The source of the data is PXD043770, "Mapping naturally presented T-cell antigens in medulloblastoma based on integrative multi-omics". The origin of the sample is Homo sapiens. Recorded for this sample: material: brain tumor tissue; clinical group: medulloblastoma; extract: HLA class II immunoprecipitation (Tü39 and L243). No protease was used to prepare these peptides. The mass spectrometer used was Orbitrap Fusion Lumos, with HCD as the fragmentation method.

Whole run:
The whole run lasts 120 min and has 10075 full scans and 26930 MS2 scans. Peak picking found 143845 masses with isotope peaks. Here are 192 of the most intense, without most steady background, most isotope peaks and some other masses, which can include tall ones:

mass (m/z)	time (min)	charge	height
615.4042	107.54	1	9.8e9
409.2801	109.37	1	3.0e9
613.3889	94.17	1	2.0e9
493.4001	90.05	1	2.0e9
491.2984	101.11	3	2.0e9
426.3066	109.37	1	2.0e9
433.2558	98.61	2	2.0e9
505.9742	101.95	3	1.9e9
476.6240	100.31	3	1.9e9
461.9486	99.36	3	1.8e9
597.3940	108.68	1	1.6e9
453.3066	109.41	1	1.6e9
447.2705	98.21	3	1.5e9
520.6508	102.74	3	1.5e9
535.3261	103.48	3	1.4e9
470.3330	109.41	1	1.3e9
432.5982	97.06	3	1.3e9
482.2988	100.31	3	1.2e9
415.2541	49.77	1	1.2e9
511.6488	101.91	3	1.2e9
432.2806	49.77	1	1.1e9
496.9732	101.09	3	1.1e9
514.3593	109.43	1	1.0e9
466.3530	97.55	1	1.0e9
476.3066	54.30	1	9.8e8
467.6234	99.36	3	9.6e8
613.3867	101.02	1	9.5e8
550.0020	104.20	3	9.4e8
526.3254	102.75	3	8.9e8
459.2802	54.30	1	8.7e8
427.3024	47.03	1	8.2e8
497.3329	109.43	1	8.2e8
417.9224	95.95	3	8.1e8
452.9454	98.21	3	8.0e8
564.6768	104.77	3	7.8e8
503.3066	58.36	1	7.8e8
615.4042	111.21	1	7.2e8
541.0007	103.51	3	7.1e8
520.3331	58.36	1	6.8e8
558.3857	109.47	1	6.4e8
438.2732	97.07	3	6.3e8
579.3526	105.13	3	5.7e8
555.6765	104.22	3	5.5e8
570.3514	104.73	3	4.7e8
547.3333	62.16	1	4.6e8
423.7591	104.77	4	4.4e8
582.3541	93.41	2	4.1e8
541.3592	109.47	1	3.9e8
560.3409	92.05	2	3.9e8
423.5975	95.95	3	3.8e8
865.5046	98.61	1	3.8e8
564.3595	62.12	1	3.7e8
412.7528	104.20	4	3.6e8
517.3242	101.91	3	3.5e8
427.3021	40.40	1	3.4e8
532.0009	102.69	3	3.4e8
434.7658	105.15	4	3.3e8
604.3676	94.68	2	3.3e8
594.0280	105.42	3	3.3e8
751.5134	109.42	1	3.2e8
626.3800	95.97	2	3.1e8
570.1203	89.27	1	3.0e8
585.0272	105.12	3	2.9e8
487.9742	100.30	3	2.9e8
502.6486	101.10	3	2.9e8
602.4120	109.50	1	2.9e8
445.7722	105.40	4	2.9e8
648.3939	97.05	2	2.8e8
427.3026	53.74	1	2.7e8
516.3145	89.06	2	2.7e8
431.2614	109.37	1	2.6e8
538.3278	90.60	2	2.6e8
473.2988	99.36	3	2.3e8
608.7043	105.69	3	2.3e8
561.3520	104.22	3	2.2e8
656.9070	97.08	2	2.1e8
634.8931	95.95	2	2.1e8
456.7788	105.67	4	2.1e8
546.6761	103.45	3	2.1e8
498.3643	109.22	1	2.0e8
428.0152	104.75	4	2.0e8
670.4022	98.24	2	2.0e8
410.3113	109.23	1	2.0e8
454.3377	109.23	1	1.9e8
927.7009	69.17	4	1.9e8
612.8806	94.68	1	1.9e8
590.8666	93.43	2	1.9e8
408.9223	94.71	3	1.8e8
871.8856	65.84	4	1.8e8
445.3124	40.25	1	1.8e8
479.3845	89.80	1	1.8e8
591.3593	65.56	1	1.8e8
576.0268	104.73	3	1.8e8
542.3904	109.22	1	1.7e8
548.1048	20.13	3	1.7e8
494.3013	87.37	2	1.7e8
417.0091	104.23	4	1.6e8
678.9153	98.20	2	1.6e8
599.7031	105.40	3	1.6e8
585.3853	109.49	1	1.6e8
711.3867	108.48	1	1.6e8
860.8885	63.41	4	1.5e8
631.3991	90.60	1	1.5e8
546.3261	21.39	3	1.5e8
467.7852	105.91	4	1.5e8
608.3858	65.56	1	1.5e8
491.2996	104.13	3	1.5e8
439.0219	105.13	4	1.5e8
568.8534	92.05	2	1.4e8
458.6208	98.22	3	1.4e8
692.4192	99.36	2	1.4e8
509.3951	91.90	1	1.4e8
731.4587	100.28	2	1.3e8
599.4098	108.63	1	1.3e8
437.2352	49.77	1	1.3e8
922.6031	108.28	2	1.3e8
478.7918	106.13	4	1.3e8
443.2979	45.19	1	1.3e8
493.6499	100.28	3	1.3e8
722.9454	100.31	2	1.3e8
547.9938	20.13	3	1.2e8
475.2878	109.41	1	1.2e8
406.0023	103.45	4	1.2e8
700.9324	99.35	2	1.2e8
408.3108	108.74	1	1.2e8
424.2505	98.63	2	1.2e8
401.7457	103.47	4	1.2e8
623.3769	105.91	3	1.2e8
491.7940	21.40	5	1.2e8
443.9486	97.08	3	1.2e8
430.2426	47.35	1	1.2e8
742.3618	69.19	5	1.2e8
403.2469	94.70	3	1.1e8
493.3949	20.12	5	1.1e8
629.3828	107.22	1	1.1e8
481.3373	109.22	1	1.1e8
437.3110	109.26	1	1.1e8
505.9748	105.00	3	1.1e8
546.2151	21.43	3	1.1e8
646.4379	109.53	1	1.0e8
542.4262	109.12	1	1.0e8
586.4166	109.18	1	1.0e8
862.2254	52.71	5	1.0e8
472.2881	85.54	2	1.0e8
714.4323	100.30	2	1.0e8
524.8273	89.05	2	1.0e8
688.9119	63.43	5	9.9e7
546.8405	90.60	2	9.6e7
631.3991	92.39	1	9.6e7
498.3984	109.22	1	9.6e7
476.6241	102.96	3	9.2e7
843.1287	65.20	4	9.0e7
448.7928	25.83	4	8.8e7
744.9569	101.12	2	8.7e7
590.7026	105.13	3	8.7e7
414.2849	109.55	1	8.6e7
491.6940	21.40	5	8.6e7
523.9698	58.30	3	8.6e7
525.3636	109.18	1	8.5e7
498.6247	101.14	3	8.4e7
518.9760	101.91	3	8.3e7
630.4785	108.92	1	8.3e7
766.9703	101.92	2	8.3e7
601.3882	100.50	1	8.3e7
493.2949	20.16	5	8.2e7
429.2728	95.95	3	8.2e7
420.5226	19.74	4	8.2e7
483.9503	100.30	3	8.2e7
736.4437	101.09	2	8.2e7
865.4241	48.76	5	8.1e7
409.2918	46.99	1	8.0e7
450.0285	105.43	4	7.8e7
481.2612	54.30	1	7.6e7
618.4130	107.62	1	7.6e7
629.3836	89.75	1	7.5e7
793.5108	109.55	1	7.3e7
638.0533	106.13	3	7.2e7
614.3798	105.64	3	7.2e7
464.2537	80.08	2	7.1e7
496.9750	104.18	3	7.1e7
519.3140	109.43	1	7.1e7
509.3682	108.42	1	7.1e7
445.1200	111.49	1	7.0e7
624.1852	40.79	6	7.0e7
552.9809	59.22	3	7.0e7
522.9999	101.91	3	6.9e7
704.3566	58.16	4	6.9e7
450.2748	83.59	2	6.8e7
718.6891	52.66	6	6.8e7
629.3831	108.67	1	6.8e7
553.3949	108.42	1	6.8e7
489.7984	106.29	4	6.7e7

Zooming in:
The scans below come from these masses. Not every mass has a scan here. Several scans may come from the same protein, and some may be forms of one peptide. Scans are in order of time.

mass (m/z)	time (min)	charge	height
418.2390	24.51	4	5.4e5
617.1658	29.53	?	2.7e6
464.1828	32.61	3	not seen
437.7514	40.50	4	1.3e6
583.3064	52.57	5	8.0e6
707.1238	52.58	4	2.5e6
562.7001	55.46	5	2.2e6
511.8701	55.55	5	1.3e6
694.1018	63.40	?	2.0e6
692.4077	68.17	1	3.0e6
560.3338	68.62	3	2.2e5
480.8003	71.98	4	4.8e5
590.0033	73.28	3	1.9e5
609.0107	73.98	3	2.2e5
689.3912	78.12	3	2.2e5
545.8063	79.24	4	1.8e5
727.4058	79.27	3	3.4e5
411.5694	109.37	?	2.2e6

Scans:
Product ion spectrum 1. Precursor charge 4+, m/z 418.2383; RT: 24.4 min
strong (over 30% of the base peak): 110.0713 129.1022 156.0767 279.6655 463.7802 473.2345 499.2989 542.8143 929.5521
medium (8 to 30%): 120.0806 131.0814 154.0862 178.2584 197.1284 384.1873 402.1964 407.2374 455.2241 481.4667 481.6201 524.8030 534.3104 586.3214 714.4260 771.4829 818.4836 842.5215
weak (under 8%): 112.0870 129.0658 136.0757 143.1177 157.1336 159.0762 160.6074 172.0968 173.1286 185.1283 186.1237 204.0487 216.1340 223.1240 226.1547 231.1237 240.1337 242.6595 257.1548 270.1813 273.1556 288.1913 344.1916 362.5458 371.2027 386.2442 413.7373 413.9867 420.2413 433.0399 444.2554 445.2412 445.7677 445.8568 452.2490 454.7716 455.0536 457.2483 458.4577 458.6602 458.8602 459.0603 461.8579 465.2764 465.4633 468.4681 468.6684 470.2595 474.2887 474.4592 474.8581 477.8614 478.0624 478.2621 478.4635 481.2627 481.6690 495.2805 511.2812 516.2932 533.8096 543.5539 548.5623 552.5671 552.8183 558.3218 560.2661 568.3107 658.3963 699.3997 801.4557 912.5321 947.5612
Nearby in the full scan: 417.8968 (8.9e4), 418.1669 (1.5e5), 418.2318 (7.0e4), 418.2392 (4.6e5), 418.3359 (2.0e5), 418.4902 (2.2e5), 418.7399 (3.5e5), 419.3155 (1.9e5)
Interpretation: SGKEAISALSRAKSKH
Estimated confidence: near certain, 99%
Not ruled out: nothing close
From: Xylosyltransferase 1 (XYLT1, Q86Y38)
Fragment matches: 110.0713 (immonium H), 112.0870 (immonium R-NH3), 131.0814 (internal SA-CO), 156.0767 (y1), 157.1336 (internal AI-CO), 159.0762 (internal SA), 185.1283 (internal AI), 186.1237 (internal GK), 216.1340 (internal KS), 273.1556 (b3), 371.2027 (y3), 384.1873 (b4-H2O), 402.1964 (b4), 407.2374 (y7++), 413.7373 (precursor-H2O++++), 413.9867 (precursor-NH3++++), 445.2412 (a5), 454.7716 (y8-H2O++), 455.2241 (b5-H2O), 463.7802 (y8++), 473.2345 (b5), 499.2989 (y4), 533.8096 (y10-H2O++), 534.3104 (y10-H2O++ M+1), 542.8143 (y10++), 558.3218 (a6), 568.3107 (b6-H2O), 586.3214 (b6), 699.3997 (y13++)

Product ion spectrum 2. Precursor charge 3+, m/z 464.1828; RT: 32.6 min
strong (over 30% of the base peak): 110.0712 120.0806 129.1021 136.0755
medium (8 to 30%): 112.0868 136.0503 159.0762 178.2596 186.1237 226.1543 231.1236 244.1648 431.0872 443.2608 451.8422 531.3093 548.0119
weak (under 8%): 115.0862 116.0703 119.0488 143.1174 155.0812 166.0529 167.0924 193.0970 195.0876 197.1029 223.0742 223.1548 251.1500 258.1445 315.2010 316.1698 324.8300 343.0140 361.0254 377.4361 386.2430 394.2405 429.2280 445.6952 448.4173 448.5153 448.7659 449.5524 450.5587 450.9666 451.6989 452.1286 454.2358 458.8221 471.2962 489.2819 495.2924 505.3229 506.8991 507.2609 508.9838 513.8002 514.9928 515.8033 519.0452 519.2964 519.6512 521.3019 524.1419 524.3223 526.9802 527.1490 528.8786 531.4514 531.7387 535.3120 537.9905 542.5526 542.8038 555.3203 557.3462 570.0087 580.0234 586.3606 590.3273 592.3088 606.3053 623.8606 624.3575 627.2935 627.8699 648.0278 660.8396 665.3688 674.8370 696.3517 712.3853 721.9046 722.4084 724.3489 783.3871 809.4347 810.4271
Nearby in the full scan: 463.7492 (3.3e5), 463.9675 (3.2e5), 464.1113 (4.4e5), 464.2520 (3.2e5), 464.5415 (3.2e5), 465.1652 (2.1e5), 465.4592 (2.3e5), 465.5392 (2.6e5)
Interpretation: unidentified

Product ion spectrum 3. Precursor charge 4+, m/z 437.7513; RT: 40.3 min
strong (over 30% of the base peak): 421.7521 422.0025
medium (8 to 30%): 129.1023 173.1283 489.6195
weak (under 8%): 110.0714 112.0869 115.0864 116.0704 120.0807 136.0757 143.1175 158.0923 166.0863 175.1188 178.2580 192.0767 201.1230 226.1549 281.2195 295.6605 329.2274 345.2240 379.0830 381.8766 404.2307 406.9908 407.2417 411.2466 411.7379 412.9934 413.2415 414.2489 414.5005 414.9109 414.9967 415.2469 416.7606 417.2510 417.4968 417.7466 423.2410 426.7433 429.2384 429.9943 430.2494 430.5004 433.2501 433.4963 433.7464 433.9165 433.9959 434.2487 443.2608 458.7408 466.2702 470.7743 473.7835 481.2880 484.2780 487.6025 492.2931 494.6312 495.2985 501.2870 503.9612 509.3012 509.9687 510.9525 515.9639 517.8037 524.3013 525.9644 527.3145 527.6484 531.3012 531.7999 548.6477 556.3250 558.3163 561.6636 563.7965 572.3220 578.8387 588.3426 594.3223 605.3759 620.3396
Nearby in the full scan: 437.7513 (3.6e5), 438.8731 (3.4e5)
Interpretation: SLRM(ox)ARANARLFGIR
Estimated confidence: near certain, 99%
Not ruled out: nothing close
From: Large ribosomal subunit protein eL13 (RPL13, P26373)
Fragment matches: 112.0869 (immonium R-NH3), 120.0807 (immonium F), 158.0923 (y1-NH3), 173.1283 (a2), 175.1188 (y1), 201.1230 (b2), 329.2274 (a3), 345.2240 (y3), 381.8766 (b10+++), 416.7606 (y7++), 421.7521 (precursor-CH4SO++++), 422.0025 (precursor-CH4SO++++ M+1), 433.2501 (precursor-H2O++++), 433.4963 (precursor-NH3++++), 433.7464 (precursor-NH3++++ M+1), 433.9959 (precursor-NH3++++ M+2), 434.2487 (precursor-NH3++++ M+3), 458.7408 (b8++), 473.7835 (y8++), 487.6025 (b13+++), 492.2931 (y4), 509.3012 (y9++), 563.7965 (b10-NH3++), 578.8387 (y10-NH3++), 605.3759 (y5), 620.3396 (b11-NH3++)

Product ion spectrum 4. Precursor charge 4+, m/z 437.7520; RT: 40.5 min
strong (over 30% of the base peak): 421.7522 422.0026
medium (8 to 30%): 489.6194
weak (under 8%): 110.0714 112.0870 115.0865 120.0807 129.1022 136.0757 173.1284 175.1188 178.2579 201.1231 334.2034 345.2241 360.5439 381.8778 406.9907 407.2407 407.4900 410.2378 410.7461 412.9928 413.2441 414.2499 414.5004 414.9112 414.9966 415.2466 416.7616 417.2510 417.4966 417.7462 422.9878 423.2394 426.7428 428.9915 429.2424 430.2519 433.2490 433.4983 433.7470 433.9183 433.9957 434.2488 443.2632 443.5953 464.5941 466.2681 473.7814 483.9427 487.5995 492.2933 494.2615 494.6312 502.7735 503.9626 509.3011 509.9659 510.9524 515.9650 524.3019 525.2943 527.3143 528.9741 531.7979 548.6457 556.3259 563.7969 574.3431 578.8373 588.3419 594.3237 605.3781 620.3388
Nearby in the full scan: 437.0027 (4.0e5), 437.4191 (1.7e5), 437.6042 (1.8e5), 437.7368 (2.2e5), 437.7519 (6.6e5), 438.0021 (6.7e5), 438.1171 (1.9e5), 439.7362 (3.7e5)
Same precursor as scan 3 and at about the same time. Recurring here: that scan's b13+++, y1, y3, y4, y5, y7++, y8++ and y9++.
Interpretation: SLRM(ox)ARANARLFGIR
Estimated confidence: near certain, 99%
Not ruled out: nothing close
From: Large ribosomal subunit protein eL13 (RPL13, P26373)
Fragment matches: 112.0870 (immonium R-NH3), 120.0807 (immonium F), 173.1284 (a2), 175.1188 (y1), 201.1231 (b2), 345.2241 (y3), 381.8778 (b10+++), 416.7616 (y7++), 421.7522 (precursor-CH4SO++++), 422.0026 (precursor-CH4SO++++ M+1), 433.2490 (precursor-H2O++++), 433.4983 (precursor-NH3++++), 433.7470 (precursor-NH3++++ M+1), 433.9957 (precursor-NH3++++ M+2), 434.2488 (precursor-NH3++++ M+3), 464.5941 (y12+++), 473.7814 (y8++), 487.5995 (b13+++), 492.2933 (y4), 494.2615 (b9++), 509.3011 (y9++), 525.2943 (b14+++), 563.7969 (b10-NH3++), 578.8373 (y10-NH3++), 605.3781 (y5), 620.3388 (b11-NH3++)

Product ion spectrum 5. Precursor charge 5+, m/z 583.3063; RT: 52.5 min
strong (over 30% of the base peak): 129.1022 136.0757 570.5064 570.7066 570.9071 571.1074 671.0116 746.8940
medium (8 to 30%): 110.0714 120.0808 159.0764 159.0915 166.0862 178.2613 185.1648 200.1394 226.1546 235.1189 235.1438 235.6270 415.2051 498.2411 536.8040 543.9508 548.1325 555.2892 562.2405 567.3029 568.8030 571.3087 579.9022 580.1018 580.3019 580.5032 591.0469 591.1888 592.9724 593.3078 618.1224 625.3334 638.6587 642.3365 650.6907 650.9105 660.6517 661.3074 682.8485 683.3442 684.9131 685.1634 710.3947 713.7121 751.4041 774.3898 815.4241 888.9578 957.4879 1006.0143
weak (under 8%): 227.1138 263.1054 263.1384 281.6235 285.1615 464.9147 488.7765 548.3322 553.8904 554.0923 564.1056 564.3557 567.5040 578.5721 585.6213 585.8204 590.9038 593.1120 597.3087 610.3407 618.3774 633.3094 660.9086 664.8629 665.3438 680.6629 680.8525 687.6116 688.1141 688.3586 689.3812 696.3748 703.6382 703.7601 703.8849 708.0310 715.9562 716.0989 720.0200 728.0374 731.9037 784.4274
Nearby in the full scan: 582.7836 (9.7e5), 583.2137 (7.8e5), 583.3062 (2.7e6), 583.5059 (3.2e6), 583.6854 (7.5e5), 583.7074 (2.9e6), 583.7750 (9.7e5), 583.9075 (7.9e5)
Interpretation: SRNGM(ox)VLKPHFHKDWQRRVATWF
Estimated confidence: near certain, 99%
Not ruled out: nothing close
From: Large ribosomal subunit protein eL13 (RPL13, P26373)
Fragment matches: 110.0714 (immonium H), 120.0808 (immonium F), 159.0915 (immonium W), 166.0862 (y1), 227.1138 (b2-NH3), 281.6235 (b5++), 415.2051 (b4), 498.2411 (b5-CH4SO), 543.9508 (y12+++), 555.2892 (b14+++), 562.2405 (b5), 568.8030 (b10++), 570.5064 (precursor-CH4SO^5), 570.7066 (precursor-CH4SO^5 M+1), 570.9071 (precursor-CH4SO^5 M+2), 571.1074 (precursor-CH4SO^5 M+3), 579.9022 (precursor-NH3^5), 580.1018 (precursor-NH3^5 M+1), 580.3019 (precursor-NH3^5 M+2), 580.5032 (precursor-NH3^5 M+3), 592.9724 (y13+++), 593.3078 (y13+++ M+1), 597.3087 (b6-CH4SO), 625.3334 (y9++), 633.3094 (a6), 638.6587 (y14+++), 642.3365 (b11++), 661.3074 (b6), 671.0116 (y15+++), 682.8485 (y10++), 683.3442 (y10++ M+1), 710.3947 (b7-CH4SO), 713.7121 (y16+++), 746.8940 (y11++), 751.4041 (y17+++), 774.3898 (b7), 784.4274 (y18+++), 815.4241 (y12++), 888.9578 (y13++), 957.4879 (y14++), 1006.0143 (y15++)

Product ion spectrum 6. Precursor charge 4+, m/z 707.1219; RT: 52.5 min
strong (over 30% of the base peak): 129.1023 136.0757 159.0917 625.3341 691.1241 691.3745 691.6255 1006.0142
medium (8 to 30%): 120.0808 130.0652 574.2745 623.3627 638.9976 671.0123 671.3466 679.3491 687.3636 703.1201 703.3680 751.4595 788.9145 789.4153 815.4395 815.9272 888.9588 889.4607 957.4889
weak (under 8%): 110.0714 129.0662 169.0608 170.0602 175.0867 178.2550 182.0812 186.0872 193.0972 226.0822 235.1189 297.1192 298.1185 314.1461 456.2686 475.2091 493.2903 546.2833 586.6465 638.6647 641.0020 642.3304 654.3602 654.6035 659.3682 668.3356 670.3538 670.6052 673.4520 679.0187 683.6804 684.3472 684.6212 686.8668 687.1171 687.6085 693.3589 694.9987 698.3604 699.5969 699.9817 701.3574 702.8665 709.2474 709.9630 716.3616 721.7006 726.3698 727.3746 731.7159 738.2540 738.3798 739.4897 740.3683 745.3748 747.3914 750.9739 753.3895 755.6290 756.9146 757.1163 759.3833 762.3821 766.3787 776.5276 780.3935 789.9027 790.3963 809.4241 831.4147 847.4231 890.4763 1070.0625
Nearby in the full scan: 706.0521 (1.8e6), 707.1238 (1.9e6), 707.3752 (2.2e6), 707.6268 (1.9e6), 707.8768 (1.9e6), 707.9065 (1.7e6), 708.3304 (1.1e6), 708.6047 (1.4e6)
Against scan 5, the neutral mass is about 87.04 Da lighter. Shared peaks include that scan's y9++, y13++, y14++, y14+++, y15++ and y15+++. Shifted by that mass: that scan's b5 to 475.2091 (b4 here), b6 to 574.2745 (b5 here), b7 to 687.3636 (b6 here).
Interpretation: RNGM(ox)VLKPHFHKDWQRRVATWF
Estimated confidence: very likely, 90%
Not ruled out: nothing close
From: Large ribosomal subunit protein eL13 (RPL13, P26373)
Fragment matches: 110.0714 (immonium H), 120.0808 (immonium F), 159.0917 (immonium W), 475.2091 (b4), 546.2833 (a5), 574.2745 (b5), 623.3627 (b6-CH4SO), 625.3341 (y9++), 638.6647 (y14+++), 638.9976 (y14+++ M+1), 659.3682 (a6), 671.0123 (y15+++), 671.3466 (y15+++ M+1), 687.3636 (b6), 691.1241 (precursor-CH4SO++++), 691.3745 (precursor-CH4SO++++ M+1), 691.6255 (precursor-CH4SO++++ M+2), 702.8665 (precursor-NH3++++), 703.1201 (precursor-NH3++++ M+1), 703.3680 (precursor-NH3++++ M+2), 738.3798 (y11-NH3++), 751.4595 (b7-CH4SO), 780.3935 (b13-NH3++), 788.9145 (b13++), 789.4153 (b13++ M+1), 888.9588 (y13++), 889.4607 (y13++ M+1), 957.4889 (y14++), 1006.0142 (y15++), 1070.0625 (y16++)

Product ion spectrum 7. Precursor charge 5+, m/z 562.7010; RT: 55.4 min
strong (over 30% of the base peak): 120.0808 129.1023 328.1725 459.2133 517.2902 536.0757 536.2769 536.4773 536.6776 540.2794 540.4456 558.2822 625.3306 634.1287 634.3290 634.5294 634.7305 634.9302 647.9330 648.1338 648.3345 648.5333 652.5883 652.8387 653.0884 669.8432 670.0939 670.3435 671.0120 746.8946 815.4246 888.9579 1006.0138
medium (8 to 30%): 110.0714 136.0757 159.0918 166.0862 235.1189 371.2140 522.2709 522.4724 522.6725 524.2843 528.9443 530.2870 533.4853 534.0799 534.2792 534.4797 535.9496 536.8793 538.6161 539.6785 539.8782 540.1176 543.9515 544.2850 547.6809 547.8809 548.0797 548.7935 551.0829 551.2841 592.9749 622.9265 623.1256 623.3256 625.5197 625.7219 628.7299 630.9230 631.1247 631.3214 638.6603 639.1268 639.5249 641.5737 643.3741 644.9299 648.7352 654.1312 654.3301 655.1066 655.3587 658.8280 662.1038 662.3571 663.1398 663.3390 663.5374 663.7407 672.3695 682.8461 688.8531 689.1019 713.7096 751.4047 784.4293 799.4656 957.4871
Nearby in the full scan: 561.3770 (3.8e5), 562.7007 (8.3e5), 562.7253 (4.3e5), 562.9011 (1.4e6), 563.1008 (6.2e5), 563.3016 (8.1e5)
Relative to scan 6, the neutral mass is about 15.99 Da lighter. Shared peaks include scan 6's y9++, y13++, y14++, y14+++, y15++ and y15+++. Moved by the same mass: that scan's b4 to 459.2133, b5 to 558.2822.
Interpretation: RNGMVLKPHFHKDWQRRVATWF
Estimated confidence: near certain, 99%
Not ruled out: nothing close
From: Large ribosomal subunit protein eL13 (RPL13, P26373)
Fragment matches: 110.0714 (immonium H), 120.0808 (immonium F), 159.0918 (immonium W), 166.0862 (y1), 328.1725 (b3), 459.2133 (b4), 517.2902 (b9++), 530.2870 (a5), 543.9515 (y12+++), 544.2850 (y12+++ M+1), 558.2822 (b5), 592.9749 (y13+++), 625.3306 (y9++), 638.6603 (y14+++), 671.0120 (y15+++), 682.8461 (y10++), 713.7096 (y16+++), 746.8946 (y11++), 751.4047 (y17+++), 784.4293 (y18+++), 799.4656 (b7), 815.4246 (y12++), 888.9579 (y13++), 957.4871 (y14++), 1006.0138 (y15++)

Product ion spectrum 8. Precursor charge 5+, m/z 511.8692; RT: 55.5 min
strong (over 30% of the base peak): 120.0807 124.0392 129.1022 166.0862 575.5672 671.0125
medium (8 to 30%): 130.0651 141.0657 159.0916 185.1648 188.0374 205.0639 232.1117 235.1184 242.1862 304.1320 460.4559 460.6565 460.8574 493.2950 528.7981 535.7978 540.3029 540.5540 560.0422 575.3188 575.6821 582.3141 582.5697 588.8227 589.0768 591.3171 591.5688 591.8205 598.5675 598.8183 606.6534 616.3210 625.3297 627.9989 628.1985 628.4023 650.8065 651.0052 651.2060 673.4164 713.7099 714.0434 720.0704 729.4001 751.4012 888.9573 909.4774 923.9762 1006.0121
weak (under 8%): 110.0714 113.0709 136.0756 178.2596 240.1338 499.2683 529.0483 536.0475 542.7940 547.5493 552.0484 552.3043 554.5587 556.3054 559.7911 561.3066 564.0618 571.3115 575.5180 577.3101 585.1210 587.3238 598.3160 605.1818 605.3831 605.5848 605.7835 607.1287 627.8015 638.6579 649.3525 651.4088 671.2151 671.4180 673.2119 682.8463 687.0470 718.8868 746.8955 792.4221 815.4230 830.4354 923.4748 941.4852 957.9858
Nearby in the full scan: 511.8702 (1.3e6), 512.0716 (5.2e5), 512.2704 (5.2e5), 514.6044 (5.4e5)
Against scan 6, the neutral mass is about 270.15 Da lighter. Shared peaks include that scan's y9++, y14+++, y15++ and y15+++. Shifted by that mass: scan 6's b4 to 205.0639 (b2 here), b5 to 304.1320 (b3 here).
Interpretation: GM(ox)VLKPHFHKDWQRRVATWF
Estimated confidence: near certain, 99%
Not ruled out: nothing close
From: Large ribosomal subunit protein eL13 (RPL13, P26373)
Fragment matches: 110.0714 (immonium H), 120.0807 (immonium F), 141.0657 (b2-CH4SO), 159.0916 (immonium W), 166.0862 (y1), 205.0639 (b2), 240.1338 (b3-CH4SO), 304.1320 (b3), 587.3238 (b10-H2O++), 616.3210 (y9-H2O++), 625.3297 (y9++), 638.6579 (y14+++), 671.0125 (y15+++), 682.8463 (y10++), 713.7099 (y16+++), 714.0434 (y16+++ M+1), 746.8955 (y11++), 751.4012 (y17+++), 815.4230 (y12++), 888.9573 (b14++), 1006.0121 (y15++)

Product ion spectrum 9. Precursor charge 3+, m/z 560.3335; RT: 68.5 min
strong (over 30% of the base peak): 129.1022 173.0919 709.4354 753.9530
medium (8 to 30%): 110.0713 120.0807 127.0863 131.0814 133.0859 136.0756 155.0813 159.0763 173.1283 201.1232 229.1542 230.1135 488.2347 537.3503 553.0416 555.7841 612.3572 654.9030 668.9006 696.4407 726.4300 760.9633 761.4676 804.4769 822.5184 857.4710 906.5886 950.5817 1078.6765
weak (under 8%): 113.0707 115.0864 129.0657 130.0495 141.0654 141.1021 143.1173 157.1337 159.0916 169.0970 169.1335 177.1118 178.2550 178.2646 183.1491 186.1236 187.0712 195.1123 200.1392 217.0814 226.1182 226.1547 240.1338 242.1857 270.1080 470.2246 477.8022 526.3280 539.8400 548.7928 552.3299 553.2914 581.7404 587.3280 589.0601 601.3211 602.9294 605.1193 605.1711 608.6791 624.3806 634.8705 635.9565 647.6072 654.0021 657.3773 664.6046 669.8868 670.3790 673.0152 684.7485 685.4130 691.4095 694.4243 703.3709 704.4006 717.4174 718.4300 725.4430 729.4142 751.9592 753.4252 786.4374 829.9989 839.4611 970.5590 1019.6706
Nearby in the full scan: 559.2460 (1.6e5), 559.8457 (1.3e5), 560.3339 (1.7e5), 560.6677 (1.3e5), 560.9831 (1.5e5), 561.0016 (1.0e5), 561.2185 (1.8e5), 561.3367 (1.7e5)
Interpretation: ASESLIKQIPRILGPG
Estimated confidence: near certain, 99%
Not ruled out: nothing close
From: Large ribosomal subunit protein uL1 (RPL10A, P62906)
Fragment matches: 131.0814 (a2), 141.0654 (b2-H2O), 155.0813 (y2-H2O), 159.0763 (b2), 173.0919 (y2), 230.1135 (y3), 270.1080 (b3-H2O), 470.2246 (b5-H2O), 488.2347 (b5), 537.3503 (internal PRILG), 539.8400 (y10++), 601.3211 (b6), 612.3572 (b11++), 668.9006 (b12++), 696.4407 (y13++), 709.4354 (y7), 725.4430 (b13++), 729.4142 (b7), 751.9592 (y14-H2O++), 753.9530 (b14++), 760.9633 (y14++), 761.4676 (y14++ M+1), 804.4769 (y15++), 822.5184 (y8), 839.4611 (b8-H2O), 857.4710 (b8), 950.5817 (y9), 970.5590 (b9), 1078.6765 (y10)

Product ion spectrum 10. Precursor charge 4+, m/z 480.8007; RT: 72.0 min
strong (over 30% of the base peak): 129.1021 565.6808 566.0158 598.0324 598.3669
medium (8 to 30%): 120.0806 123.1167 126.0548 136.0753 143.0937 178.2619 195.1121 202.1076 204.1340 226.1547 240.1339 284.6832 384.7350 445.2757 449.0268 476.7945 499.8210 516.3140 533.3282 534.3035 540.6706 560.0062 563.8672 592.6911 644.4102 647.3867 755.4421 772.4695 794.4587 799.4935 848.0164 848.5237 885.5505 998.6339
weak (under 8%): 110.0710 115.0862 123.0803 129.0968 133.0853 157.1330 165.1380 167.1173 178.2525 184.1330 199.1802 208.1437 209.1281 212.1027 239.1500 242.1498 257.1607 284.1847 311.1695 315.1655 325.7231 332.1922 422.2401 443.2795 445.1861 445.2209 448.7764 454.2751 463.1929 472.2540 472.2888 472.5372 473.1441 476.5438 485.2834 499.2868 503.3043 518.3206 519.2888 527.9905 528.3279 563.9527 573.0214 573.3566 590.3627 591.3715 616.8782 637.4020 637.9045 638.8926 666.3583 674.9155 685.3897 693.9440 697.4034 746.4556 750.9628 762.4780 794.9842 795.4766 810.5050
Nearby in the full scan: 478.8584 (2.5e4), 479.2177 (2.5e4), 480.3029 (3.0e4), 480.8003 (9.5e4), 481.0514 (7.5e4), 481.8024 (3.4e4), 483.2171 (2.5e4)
Interpretation: KPPPNLFKIIQKALQKG
Estimated confidence: near certain, 99%
Not ruled out: nothing close
From: Calpain-2 catalytic subunit (CAPN2, P17655)
Fragment matches: 120.0806 (immonium F), 204.1340 (y2), 208.1437 (b2-H2O), 209.1281 (b2-NH3), 226.1547 (b2), 315.1655 (y3-NH3), 332.1922 (y3), 422.2401 (internal PPNL), 443.2795 (y8++), 445.2757 (y4), 448.7764 (y16++++), 449.0268 (y16++++ M+1), 472.2540 (internal PNLF), 476.5438 (precursor-NH3++++), 476.7945 (precursor-NH3++++ M+1), 499.2868 (y5-NH3), 499.8210 (y9++), 516.3140 (y5), 518.3206 (b9++), 519.2888 (internal PPPNL), 533.3282 (y14+++), 534.3035 (b5), 563.8672 (y10++), 565.6808 (y15+++), 566.0158 (y15+++ M+1), 573.0214 (b15+++), 598.0324 (y16+++), 598.3669 (y16+++ M+1), 637.4020 (y11++), 637.9045 (y11++ M+1), 638.8926 (b11++), 644.4102 (y6), 647.3867 (b6), 666.3583 (internal PPPNLF), 693.9440 (y12++), 697.4034 (internal PPNLFK), 750.9628 (y13++), 755.4421 (y7-NH3), 772.4695 (y7), 794.4587 (b7), 799.4935 (y14++), 848.0164 (y15++), 848.5237 (y15++ M+1), 885.5505 (y8), 998.6339 (y9)

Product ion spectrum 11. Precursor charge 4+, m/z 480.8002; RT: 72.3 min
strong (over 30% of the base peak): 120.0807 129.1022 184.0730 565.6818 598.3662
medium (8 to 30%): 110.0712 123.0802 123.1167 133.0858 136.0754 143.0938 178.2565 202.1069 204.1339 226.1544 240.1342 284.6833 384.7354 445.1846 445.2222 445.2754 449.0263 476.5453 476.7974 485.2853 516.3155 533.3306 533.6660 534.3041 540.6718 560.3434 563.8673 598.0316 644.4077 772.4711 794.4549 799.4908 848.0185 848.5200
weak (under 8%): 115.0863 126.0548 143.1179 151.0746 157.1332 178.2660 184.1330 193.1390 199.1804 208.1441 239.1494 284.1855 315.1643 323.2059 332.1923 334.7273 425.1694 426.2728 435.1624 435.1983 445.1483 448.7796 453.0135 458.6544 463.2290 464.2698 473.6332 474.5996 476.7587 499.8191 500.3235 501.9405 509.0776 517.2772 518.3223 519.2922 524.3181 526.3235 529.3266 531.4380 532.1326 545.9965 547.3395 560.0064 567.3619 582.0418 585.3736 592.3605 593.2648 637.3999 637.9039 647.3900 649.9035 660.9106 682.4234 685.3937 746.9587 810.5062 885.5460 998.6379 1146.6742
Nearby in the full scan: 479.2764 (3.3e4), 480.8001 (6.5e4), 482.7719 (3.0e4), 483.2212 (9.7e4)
The same precursor as scan 10 and at about the same time. The peaks in common include scan 10's y9++, y10++, y11++, y14++, y14+++, y15++, y15+++ and y16+++.
Interpretation: KPPPNLFKIIQKALQKG
Estimated confidence: near certain, 99%
Not ruled out: nothing close
From: Calpain-2 catalytic subunit (CAPN2, P17655)
Fragment matches: 120.0807 (immonium F), 204.1339 (y2), 208.1441 (b2-H2O), 226.1544 (b2), 315.1643 (y3-NH3), 323.2059 (b3), 332.1923 (y3), 445.2754 (y4), 476.5453 (precursor-NH3++++), 476.7974 (precursor-NH3++++ M+1), 499.8191 (y9++), 500.3235 (y9++ M+1), 516.3155 (y5), 517.2772 (b5-NH3), 518.3223 (b9++), 519.2922 (internal PPPNL), 533.3306 (y14+++), 533.6660 (y14+++ M+1), 534.3041 (b5), 563.8673 (y10++), 565.6818 (y15+++), 598.0316 (y16+++), 598.3662 (y16+++ M+1), 637.3999 (y11++), 637.9039 (y11++ M+1), 644.4077 (y6), 647.3900 (b6), 772.4711 (y7), 794.4549 (b7), 799.4908 (y14++), 848.0185 (y15++), 885.5460 (y8), 998.6379 (y9)

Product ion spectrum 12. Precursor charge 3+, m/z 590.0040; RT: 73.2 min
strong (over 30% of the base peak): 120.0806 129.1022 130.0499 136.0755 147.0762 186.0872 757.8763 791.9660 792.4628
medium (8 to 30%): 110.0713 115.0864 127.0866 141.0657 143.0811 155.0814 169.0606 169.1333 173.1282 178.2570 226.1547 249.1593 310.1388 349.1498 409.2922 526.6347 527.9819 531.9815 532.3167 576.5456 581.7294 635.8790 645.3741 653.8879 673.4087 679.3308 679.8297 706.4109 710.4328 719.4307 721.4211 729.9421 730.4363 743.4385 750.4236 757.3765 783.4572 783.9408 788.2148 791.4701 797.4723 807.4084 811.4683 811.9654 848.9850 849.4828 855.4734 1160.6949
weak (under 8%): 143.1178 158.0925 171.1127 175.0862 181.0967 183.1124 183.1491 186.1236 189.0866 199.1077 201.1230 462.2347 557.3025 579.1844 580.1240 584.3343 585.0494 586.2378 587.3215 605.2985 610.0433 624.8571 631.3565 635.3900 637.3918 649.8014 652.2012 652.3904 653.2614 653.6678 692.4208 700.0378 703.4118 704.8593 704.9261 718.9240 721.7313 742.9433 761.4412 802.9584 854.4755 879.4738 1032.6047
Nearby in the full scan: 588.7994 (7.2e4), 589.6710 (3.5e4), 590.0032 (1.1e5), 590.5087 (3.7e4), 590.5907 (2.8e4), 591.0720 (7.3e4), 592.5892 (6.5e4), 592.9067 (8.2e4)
Interpretation: ANYIKILRKMLNYQ
Estimated confidence: near certain, 99%
Not ruled out: nothing close
From: Galactocerebrosidase (GALC, P54803)
Fragment matches: 130.0499 (y1-NH3), 136.0755 (immonium Y), 147.0762 (y1), 158.0925 (a2), 169.0606 (b2-NH3), 186.0872 (b2), 310.1388 (y2), 349.1498 (b3), 462.2347 (b4), 584.3343 (precursor-NH3+++), 645.3741 (y10-NH3++), 653.8879 (y10++), 703.4118 (b6), 710.4328 (y11++), 721.4211 (b12-NH3++), 729.9421 (b12++), 783.4572 (y12-NH3++), 791.9660 (y12++), 792.4628 (y12++ M+1), 802.9584 (b13-NH3++), 811.4683 (b13++), 811.9654 (b13++ M+1), 848.9850 (y13++), 849.4828 (y13++ M+1)

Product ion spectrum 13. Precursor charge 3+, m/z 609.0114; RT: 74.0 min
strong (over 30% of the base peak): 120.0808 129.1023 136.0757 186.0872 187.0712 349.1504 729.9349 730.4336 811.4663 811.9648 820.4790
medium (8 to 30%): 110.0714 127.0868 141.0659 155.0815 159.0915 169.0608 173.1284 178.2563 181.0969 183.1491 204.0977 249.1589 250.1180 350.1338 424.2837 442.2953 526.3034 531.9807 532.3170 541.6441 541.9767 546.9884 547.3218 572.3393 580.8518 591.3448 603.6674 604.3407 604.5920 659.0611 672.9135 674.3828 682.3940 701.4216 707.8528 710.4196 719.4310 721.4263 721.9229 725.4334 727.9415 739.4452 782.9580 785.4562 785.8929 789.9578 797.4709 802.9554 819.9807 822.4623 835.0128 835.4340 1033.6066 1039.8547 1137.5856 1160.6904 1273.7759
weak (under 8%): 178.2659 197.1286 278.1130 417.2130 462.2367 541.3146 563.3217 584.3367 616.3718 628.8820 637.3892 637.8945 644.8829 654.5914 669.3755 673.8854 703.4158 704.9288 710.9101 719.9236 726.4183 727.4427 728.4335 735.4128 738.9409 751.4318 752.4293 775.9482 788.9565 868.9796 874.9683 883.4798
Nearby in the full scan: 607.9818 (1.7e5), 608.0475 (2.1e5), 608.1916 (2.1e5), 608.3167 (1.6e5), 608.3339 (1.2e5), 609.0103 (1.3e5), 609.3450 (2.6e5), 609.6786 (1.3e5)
Against scan 12, the neutral mass is about 57.02 Da heavier. The peaks in common include scan 12's b2, b3, b4, b6, b12++ and b13++. Moved by the same mass, divided by the ion's charge: scan 12's y1 to 204.0977 (y2 here), y10++ to 682.3940 (y11++ here), y11++ to 738.9409 (y12++ here), y12++ to 820.4790 (y13++ here).
Interpretation: ANYIKILRKMLNYQG
Estimated confidence: near certain, 99%
Not ruled out: nothing close
From: Galactocerebrosidase (GALC, P54803)
Fragment matches: 136.0757 (immonium Y), 169.0608 (b2-NH3), 186.0872 (b2), 187.0712 (y2-NH3), 204.0977 (y2), 349.1504 (b3), 350.1338 (y3-NH3), 462.2367 (b4), 616.3718 (b10++), 672.9135 (b11++), 673.8854 (y11-NH3++), 674.3828 (y11-NH3++ M+1), 682.3940 (y11++), 703.4158 (b6), 721.4263 (b12-NH3++), 721.9229 (b12-NH3++ M+1), 729.9349 (b12++), 730.4336 (y12-NH3++), 738.9409 (y12++), 802.9554 (b13-NH3++), 811.4663 (b13++), 811.9648 (y13-NH3++), 820.4790 (y13++), 868.9796 (y14-NH3++)

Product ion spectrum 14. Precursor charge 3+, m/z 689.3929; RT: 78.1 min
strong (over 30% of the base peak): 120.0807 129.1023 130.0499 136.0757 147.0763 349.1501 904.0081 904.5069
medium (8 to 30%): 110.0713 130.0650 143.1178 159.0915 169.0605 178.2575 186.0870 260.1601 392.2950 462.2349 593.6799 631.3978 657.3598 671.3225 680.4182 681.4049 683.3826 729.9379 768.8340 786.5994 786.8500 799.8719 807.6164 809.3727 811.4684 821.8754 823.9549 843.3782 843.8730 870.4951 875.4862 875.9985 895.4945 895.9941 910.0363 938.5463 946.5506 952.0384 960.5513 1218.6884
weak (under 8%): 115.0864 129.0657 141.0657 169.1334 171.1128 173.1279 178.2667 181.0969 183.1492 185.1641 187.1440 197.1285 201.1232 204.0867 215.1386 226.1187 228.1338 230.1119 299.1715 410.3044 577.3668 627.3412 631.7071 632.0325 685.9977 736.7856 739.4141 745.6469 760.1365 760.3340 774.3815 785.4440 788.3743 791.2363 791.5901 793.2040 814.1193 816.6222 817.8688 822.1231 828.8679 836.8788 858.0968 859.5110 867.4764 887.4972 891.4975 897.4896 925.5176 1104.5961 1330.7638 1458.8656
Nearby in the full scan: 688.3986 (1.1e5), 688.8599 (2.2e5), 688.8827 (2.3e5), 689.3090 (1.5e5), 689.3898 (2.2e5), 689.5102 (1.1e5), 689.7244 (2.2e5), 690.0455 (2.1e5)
Against scan 13, the neutral mass is about 241.14 Da heavier. The peaks in common include that scan's b2, b3, b4, b12++ and b13++. Shifted by that mass, divided by the ion's charge: scan 13's y12++ to 859.5110 (y14++ here).
Interpretation: ANYIKILRKMLNYQGLQ
Estimated confidence: near certain, 99%
Not ruled out: nothing close
From: Galactocerebrosidase (GALC, P54803)
Fragment matches: 129.0657 (y1-H2O), 130.0499 (y1-NH3), 136.0757 (immonium Y), 147.0763 (y1), 169.0605 (b2-NH3), 186.0870 (b2), 260.1601 (y2), 299.1715 (y3-H2O), 349.1501 (b3), 462.2349 (b4), 683.3826 (precursor-H2O+++), 729.9379 (b12++), 811.4684 (b13++), 859.5110 (y14++), 875.4862 (b14++), 895.4945 (b15-NH3++), 895.9941 (b15-NH3++ M+1), 904.0081 (b15++), 904.5069 (b15++ M+1), 952.0384 (b16-NH3++), 960.5513 (b16++), 1458.8656 (b12)

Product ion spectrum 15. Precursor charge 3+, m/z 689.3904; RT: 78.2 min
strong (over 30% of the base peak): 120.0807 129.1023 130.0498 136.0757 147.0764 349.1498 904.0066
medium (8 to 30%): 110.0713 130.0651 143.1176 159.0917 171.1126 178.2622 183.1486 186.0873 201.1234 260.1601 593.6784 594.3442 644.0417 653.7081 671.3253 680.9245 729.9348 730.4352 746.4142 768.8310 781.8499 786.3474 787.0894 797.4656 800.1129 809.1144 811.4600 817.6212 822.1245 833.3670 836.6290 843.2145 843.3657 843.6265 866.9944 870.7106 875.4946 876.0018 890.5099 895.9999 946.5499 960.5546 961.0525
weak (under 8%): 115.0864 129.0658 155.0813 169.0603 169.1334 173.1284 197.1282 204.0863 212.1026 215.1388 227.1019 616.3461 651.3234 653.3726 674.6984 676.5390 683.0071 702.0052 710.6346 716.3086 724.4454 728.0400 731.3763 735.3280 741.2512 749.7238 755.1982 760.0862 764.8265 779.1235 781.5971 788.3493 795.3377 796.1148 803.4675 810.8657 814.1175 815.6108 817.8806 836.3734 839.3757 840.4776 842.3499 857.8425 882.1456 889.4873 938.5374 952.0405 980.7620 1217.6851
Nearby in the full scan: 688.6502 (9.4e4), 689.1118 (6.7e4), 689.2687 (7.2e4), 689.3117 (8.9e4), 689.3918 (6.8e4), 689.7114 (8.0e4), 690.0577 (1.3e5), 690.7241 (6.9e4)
Same precursor as scan 14 and at about the same time. Recurring here: scan 14's b3, b12++, b13++, b14++, b15++, b16++, y1 and y2.
Interpretation: ANYIKILRKMLNYQGLQ
Estimated confidence: very likely, 90%
Not ruled out: nothing close
From: Galactocerebrosidase (GALC, P54803)
Fragment matches: 129.0658 (y1-H2O), 130.0498 (y1-NH3), 136.0757 (immonium Y), 147.0764 (y1), 169.0603 (b2-NH3), 186.0873 (b2), 260.1601 (y2), 349.1498 (b3), 729.9348 (b12++), 730.4352 (b12++ M+1), 811.4600 (b13++), 875.4946 (b14++), 876.0018 (b14++ M+1), 904.0066 (b15++), 952.0405 (b16-NH3++), 960.5546 (b16++), 961.0525 (b16++ M+1)

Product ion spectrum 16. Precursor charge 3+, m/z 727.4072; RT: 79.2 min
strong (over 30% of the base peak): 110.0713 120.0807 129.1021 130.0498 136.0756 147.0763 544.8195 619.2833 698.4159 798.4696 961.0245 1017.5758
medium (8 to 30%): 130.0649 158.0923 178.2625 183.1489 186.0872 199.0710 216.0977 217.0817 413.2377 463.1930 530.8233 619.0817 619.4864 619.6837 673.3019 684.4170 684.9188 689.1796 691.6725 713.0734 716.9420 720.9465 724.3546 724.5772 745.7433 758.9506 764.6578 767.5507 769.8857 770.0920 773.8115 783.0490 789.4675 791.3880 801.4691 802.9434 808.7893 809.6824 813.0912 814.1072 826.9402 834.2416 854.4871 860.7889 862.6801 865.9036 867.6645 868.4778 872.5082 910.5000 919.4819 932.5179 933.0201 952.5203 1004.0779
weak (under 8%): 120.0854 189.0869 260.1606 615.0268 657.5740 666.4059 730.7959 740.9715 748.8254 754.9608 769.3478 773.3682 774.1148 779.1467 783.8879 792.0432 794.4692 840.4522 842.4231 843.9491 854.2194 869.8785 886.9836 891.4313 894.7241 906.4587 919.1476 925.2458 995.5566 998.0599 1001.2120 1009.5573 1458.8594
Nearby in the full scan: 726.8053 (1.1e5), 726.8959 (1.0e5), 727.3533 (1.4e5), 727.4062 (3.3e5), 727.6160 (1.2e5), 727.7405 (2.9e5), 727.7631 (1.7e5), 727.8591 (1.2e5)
Relative to scan 14, the neutral mass is about 114.04 Da heavier. Shared peaks include scan 14's y1 and y2. Shifted by that mass, divided by the ion's charge: scan 14's b3 to 463.1930 (b4 here), b13++ to 868.4778 (b14++ here), b14++ to 932.5179 (b15++ here), b15++ to 961.0245 (b16++ here), b16++ to 1017.5758 (b17++ here).
Interpretation: NANYIKILRKMLNYQGLQ
Estimated confidence: very likely, 90%
Not ruled out: nothing close
From: Galactocerebrosidase (GALC, P54803)
Fragment matches: 130.0498 (y1-NH3), 136.0756 (immonium Y), 147.0763 (y1), 158.0923 (a2), 186.0872 (b2), 260.1606 (y2), 463.1930 (b4), 868.4778 (b14++), 932.5179 (b15++), 933.0201 (b15++ M+1), 952.5203 (b16-NH3++), 961.0245 (b16++), 998.0599 (y16++), 1017.5758 (b17++), 1458.8594 (b12)

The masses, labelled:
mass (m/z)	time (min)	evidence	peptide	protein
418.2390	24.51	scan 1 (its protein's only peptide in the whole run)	SGKEAISALSRAKSKH	XYLT1 (rests on one peptide)
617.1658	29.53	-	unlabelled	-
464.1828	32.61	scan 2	unlabelled	-
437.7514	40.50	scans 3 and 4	SLRM(ox)ARANARLFGIR	RPL13
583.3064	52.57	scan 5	SRNGM(ox)VLKPHFHKDWQRRVATWF	RPL13
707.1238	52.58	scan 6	RNGM(ox)VLKPHFHKDWQRRVATWF	RPL13
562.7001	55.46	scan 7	RNGMVLKPHFHKDWQRRVATWF	RPL13
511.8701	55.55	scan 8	GM(ox)VLKPHFHKDWQRRVATWF	RPL13
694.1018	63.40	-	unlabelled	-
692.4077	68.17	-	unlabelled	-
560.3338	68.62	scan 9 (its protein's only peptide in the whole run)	ASESLIKQIPRILGPG	RPL10A (rests on one peptide)
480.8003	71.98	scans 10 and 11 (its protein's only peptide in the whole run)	KPPPNLFKIIQKALQKG	CAPN2 (rests on one peptide)
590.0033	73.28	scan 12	ANYIKILRKMLNYQ	GALC
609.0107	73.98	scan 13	ANYIKILRKMLNYQG	GALC
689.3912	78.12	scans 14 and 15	ANYIKILRKMLNYQGLQ	GALC
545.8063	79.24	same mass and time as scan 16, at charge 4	NANYIKILRKMLNYQGLQ	GALC
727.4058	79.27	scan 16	NANYIKILRKMLNYQGLQ	GALC
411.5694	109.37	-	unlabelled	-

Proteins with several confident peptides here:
- Scans 3, 4, 5, 6, 7 and 8: 4 peptides of Large ribosomal subunit protein eL13 (RPL13, P26373). These scans cover residues 4-26 and 181-195 of its 211 residues.
- Scans 12, 13, 14, 15 and 16: 4 peptides of Galactocerebrosidase (GALC, P54803). These scans cover residues 202-219 of its 685 residues.